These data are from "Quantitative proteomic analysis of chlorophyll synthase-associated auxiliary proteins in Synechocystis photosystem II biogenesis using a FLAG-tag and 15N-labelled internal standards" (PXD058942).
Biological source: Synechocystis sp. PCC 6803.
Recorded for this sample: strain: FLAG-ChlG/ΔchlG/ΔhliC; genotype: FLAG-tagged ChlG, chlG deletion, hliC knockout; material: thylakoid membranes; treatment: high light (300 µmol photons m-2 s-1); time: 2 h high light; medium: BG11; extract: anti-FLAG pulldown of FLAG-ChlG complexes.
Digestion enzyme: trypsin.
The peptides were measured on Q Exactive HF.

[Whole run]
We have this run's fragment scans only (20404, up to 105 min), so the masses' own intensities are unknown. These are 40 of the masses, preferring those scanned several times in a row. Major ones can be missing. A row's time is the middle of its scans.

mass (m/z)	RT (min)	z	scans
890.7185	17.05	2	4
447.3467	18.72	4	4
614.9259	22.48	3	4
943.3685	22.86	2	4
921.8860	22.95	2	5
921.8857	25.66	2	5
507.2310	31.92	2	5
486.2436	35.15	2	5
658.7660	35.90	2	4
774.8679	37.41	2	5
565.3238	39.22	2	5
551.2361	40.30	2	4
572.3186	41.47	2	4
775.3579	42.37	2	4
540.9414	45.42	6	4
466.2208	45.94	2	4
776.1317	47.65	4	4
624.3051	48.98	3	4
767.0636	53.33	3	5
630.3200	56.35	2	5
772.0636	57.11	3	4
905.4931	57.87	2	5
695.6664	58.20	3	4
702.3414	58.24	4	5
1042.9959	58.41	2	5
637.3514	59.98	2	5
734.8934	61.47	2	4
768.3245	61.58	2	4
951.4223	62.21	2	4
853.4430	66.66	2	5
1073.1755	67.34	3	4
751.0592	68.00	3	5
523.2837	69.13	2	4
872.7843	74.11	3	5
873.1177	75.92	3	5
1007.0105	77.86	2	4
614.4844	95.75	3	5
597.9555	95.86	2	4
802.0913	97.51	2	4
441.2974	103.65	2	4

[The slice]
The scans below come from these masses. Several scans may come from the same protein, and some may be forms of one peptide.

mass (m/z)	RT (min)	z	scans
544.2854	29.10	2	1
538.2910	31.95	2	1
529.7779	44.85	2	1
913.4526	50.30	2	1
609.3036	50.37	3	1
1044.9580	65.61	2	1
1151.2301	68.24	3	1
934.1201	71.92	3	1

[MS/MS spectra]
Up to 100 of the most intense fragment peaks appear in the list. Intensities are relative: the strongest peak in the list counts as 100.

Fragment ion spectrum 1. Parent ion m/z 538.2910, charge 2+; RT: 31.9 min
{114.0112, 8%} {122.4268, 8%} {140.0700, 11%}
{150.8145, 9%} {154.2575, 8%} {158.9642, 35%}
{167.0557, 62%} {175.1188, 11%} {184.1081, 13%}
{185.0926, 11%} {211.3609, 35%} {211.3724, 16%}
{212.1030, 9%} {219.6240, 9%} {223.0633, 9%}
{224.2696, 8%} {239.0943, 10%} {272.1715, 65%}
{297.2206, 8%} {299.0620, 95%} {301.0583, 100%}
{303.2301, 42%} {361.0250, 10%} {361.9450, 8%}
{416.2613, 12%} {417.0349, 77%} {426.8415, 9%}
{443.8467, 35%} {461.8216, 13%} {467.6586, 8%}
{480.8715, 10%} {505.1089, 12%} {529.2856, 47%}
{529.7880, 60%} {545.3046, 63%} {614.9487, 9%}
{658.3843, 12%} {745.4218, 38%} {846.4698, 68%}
Peak identities: 175.12 is y1 +R, 416.26 is y3 +QI, 545.30 is y4 +E, 658.38 is y5 +L, 745.42 is y6 +S, 846.47 is y7 +T, 212.10 is b2-H2O, 529.29 is p-H2O²⁺, 529.79 is p-H2O²⁺ 13C
Matches:
- QTTSLEQIR	high, 99%
Source protein: Photosystem II extrinsic protein O (psbO, P10549)

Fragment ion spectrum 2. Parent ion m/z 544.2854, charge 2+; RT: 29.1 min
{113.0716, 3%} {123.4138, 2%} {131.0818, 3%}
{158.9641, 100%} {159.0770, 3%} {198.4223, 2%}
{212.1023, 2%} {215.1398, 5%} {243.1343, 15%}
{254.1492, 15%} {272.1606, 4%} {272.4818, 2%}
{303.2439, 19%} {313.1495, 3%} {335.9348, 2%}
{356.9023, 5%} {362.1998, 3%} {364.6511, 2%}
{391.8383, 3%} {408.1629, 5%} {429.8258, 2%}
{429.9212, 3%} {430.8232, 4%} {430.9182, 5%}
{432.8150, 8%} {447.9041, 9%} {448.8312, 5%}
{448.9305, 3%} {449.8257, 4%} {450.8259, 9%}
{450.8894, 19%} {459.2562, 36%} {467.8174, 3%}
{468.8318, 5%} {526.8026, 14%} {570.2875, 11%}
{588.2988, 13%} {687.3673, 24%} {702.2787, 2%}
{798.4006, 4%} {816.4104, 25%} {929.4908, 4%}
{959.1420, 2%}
Peak identities: 362.20 is y3 +NTK, 459.26 is y4 +P, 588.30 is y5 +E, 687.37 is y6 +V, 816.41 is y7 +E, 929.49 is y8 +I, 159.08 is b2 +GT, 272.16 is b3 +I, 570.29 is y5-H2O, 798.40 is y7-H2O, 254.15 is b3-H2O, 131.08 is a2, 313.15 is PNT internal
Matches:
- GTIEVEPNTK	high, 99%
Source protein: Photosystem II extrinsic protein O (psbO, P10549)

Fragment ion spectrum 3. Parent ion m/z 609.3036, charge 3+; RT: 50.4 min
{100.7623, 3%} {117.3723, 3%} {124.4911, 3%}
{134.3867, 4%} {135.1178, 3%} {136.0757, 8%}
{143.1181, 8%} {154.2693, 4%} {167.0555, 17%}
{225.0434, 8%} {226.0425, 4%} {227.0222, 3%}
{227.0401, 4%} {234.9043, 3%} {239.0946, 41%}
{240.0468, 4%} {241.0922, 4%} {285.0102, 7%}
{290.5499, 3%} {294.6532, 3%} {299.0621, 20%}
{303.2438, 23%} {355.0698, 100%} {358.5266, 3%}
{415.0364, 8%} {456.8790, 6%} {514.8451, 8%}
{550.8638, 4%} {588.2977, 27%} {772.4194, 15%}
Peak identities: 588.30 is y6, 294.65 is y6²⁺, 772.42 is y8 +AL, 143.12 is a2, 136.08 is Y immonium
Matches:
- GLYTGYDNAVALPSAADK	low, 60%
Source protein: Photosystem II extrinsic protein O (psbO, P10549), if the peptide is right

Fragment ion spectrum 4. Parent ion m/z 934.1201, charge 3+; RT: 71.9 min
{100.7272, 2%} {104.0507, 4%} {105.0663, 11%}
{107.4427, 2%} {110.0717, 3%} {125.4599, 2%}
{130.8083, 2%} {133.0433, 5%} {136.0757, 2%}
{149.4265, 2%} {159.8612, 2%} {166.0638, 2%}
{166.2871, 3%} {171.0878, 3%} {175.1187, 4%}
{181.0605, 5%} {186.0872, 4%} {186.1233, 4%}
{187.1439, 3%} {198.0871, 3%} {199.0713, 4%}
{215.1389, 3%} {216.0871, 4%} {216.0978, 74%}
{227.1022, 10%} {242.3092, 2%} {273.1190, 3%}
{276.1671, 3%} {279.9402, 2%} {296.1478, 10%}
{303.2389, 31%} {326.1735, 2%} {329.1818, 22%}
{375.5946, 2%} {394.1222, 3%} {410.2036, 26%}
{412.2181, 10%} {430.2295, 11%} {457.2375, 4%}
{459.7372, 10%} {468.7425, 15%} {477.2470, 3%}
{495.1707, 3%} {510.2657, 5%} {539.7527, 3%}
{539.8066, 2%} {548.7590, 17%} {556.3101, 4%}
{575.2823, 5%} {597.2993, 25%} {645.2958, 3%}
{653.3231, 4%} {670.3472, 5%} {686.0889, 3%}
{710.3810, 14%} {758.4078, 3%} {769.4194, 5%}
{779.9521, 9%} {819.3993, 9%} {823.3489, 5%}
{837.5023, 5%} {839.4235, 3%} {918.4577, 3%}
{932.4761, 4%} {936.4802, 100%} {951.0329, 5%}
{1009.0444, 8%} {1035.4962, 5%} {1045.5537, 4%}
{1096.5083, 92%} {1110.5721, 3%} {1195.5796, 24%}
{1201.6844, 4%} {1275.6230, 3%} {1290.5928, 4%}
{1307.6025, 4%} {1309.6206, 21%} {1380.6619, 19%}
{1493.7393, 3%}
Peak identities: 175.12 is y1 +R, 276.17 is y2 +T, 510.27 is y4 +SF, 597.30 is y5 +S, 710.38 is y6 +I, 839.42 is y7 +E, 936.48 is y8 +P, 468.74 is y8²⁺, 1096.51 is y9 +C[Carbamidomethyl], 548.76 is y9²⁺, 1195.58 is y10 +V, 1309.62 is y11 +N, 1380.66 is y12 +A, 1493.74 is y13 +L, 216.10 is b2 +SQ, 329.18 is b3 +L, 430.23 is b4 +T, 823.35 is b7 +YDD, 1035.50 is b9 +IV, 1307.60 is b12 +NTG, 918.46 is y8-H2O, 459.74 is y8-H2O²⁺, 539.75 is y9-H2O²⁺, 198.09 is b2-H2O, 199.07 is b2-NH3, 412.22 is b4-H2O, 575.28 is b5-H2O, 1290.59 is b12-NH3, 186.09 is AN internal, 187.14 is LT-CO internal, 215.14 is LT internal, 227.10 is PE internal, 273.12 is NTG internal, 394.12 is YDD internal, 495.17 is TYDD internal, 133.04 is C(cam) immonium, 136.08 is Y immonium
Matches:
- SQLTYDDIVNTGLANVC[Carbamidomethyl]PEISSFTR	high, 98%
Source protein: Photosystem II extrinsic protein O (psbO, P10549)

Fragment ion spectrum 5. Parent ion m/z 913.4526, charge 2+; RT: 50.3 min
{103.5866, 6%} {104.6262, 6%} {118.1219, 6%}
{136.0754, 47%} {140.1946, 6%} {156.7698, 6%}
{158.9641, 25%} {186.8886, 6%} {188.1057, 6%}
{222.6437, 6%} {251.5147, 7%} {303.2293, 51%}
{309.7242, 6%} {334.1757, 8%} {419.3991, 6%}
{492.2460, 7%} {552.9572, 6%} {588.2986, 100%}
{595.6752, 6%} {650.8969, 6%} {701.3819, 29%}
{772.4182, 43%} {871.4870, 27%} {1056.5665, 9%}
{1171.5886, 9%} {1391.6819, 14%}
Peak identities: 588.30 is y6, 701.38 is y7 +L, 772.42 is y8 +A, 871.49 is y9 +V, 1056.57 is y11 +NA, 1171.59 is y12 +D, 1391.68 is y14 +GY, 334.18 is b3 +GLY, 492.25 is b5 +TG, 136.08 is Y immonium
Matches:
- GLYTGYDNAVALPSAADK	high, 99%
Source protein: Photosystem II extrinsic protein O (psbO, P10549)

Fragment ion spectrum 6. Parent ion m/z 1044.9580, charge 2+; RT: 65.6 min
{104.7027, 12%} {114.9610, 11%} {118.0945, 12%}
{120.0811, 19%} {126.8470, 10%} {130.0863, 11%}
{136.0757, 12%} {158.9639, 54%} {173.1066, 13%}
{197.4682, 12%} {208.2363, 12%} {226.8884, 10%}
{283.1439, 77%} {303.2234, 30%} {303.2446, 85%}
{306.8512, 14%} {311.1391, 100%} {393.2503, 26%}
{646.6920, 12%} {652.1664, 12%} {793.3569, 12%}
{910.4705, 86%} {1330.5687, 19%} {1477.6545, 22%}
Peak identities: 393.25 is y3 +FVK, 910.47 is y7, 1330.57 is y10 +C[Carbamidomethyl]ME, 1477.65 is y11 +F, 311.14 is b2 +YF, 130.09 is y1-NH3, 283.14 is a2, 120.08 is F immonium, 136.08 is Y immonium
Matches:
- YFVSDFC[Carbamidomethyl]MEPQEYFVK	fairly high, 90%
Source protein: Photosystem II extrinsic protein O (psbO, P10549)

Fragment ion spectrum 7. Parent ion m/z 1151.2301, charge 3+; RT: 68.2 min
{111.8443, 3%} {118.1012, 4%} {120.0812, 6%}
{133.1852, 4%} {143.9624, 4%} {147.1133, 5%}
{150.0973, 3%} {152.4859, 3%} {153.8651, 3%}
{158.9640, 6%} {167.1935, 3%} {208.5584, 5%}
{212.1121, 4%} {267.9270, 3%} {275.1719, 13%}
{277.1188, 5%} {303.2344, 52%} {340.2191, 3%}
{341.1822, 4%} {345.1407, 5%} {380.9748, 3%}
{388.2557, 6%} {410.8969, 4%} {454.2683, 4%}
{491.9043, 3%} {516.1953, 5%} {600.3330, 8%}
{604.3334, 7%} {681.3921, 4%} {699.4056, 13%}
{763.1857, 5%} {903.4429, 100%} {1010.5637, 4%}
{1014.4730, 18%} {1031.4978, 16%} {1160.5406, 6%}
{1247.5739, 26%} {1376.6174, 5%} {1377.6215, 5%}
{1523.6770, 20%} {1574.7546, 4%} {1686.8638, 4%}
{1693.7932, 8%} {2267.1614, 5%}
Peak identities: 147.11 is y1 +K, 275.17 is y3 +GA, 388.26 is y4 +L, 604.33 is y6 +TD, 903.44 is y9 +PSD, 1031.50 is y10 +Q, 1160.54 is y11 +E, 1247.57 is y12 +S, 1376.62 is y13 +E, 1523.68 is y14 +F, 1693.79 is y16 +GI, 600.33 is b6, 699.41 is b7 +V, 1686.86 is b17, 1014.47 is y10-NH3, 341.18 is b4-H2O, 454.27 is b5-H2O, 681.39 is b7-H2O, 1010.56 is b10-NH3, 277.12 is FE internal, 345.14 is SEQ internal, 516.20 is PSDTD internal, 120.08 is F immonium, 1377.62 is y13 13C
Matches:
- GTLSLQVTQVDGSTGEIAGIFESEQPSDTDLGAK isolated at M+1	fairly high, 90%
Source protein: Photosystem II extrinsic protein O (psbO, P10549)

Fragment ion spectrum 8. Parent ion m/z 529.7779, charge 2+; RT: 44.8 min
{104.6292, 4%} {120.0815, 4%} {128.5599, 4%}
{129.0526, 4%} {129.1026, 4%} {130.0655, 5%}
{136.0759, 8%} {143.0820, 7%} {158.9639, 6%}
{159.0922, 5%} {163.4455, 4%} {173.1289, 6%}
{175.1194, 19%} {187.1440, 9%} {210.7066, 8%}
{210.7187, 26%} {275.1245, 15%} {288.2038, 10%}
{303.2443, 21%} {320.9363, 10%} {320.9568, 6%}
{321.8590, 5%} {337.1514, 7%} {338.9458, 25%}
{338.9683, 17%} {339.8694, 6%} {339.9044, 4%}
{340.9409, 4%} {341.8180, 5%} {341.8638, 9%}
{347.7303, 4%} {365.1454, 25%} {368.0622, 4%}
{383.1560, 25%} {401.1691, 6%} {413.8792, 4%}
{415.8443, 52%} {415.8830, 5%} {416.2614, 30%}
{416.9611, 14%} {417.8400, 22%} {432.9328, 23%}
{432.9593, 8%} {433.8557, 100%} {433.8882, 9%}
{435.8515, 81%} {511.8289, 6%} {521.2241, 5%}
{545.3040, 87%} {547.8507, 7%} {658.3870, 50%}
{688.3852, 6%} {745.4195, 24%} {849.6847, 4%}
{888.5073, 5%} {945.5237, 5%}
Compared with scan 1, the neutral mass is about 17.03 Da lighter. The peaks in common include that scan's y1, y3, y4, y5 and y6.
Peak identities: 175.12 is y1 +R, 288.20 is y2 +I, 416.26 is y3 +Q, 545.30 is y4 +E, 658.39 is y5 +L, 745.42 is y6 +S, 401.17 is b4, 383.16 is b4-H2O
Matches:
- [Gln->pyro-Glu]-QTTSLEQIR	high, 99%
Source protein: Photosystem II extrinsic protein O (psbO, P10549)

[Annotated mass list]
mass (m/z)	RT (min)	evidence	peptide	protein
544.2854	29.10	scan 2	GTIEVEPNTK	psbO
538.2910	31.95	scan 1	QTTSLEQIR	psbO
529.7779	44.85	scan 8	[Gln->pyro-Glu]-QTTSLEQIR	psbO
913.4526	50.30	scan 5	GLYTGYDNAVALPSAADK	psbO
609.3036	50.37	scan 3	GLYTGYDNAVALPSAADK (uncertain)	psbO, if the peptide is right
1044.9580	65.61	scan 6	YFVSDFC[Carbamidomethyl]MEPQEYFVK	psbO
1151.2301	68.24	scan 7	GTLSLQVTQVDGSTGEIAGIFESEQPSDTDLGAK isolated at M+1	psbO
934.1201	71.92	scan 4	SQLTYDDIVNTGLANVC[Carbamidomethyl]PEISSFTR	psbO

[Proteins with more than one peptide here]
- Scans 1, 2, 4, 5, 6, 7 and 8: 6 peptides of Photosystem II extrinsic protein O (psbO, P10549). These scans cover residues 32-82, 103-111, 192-209 and 222-255 of its 274 residues. Scan 3 may belong here too.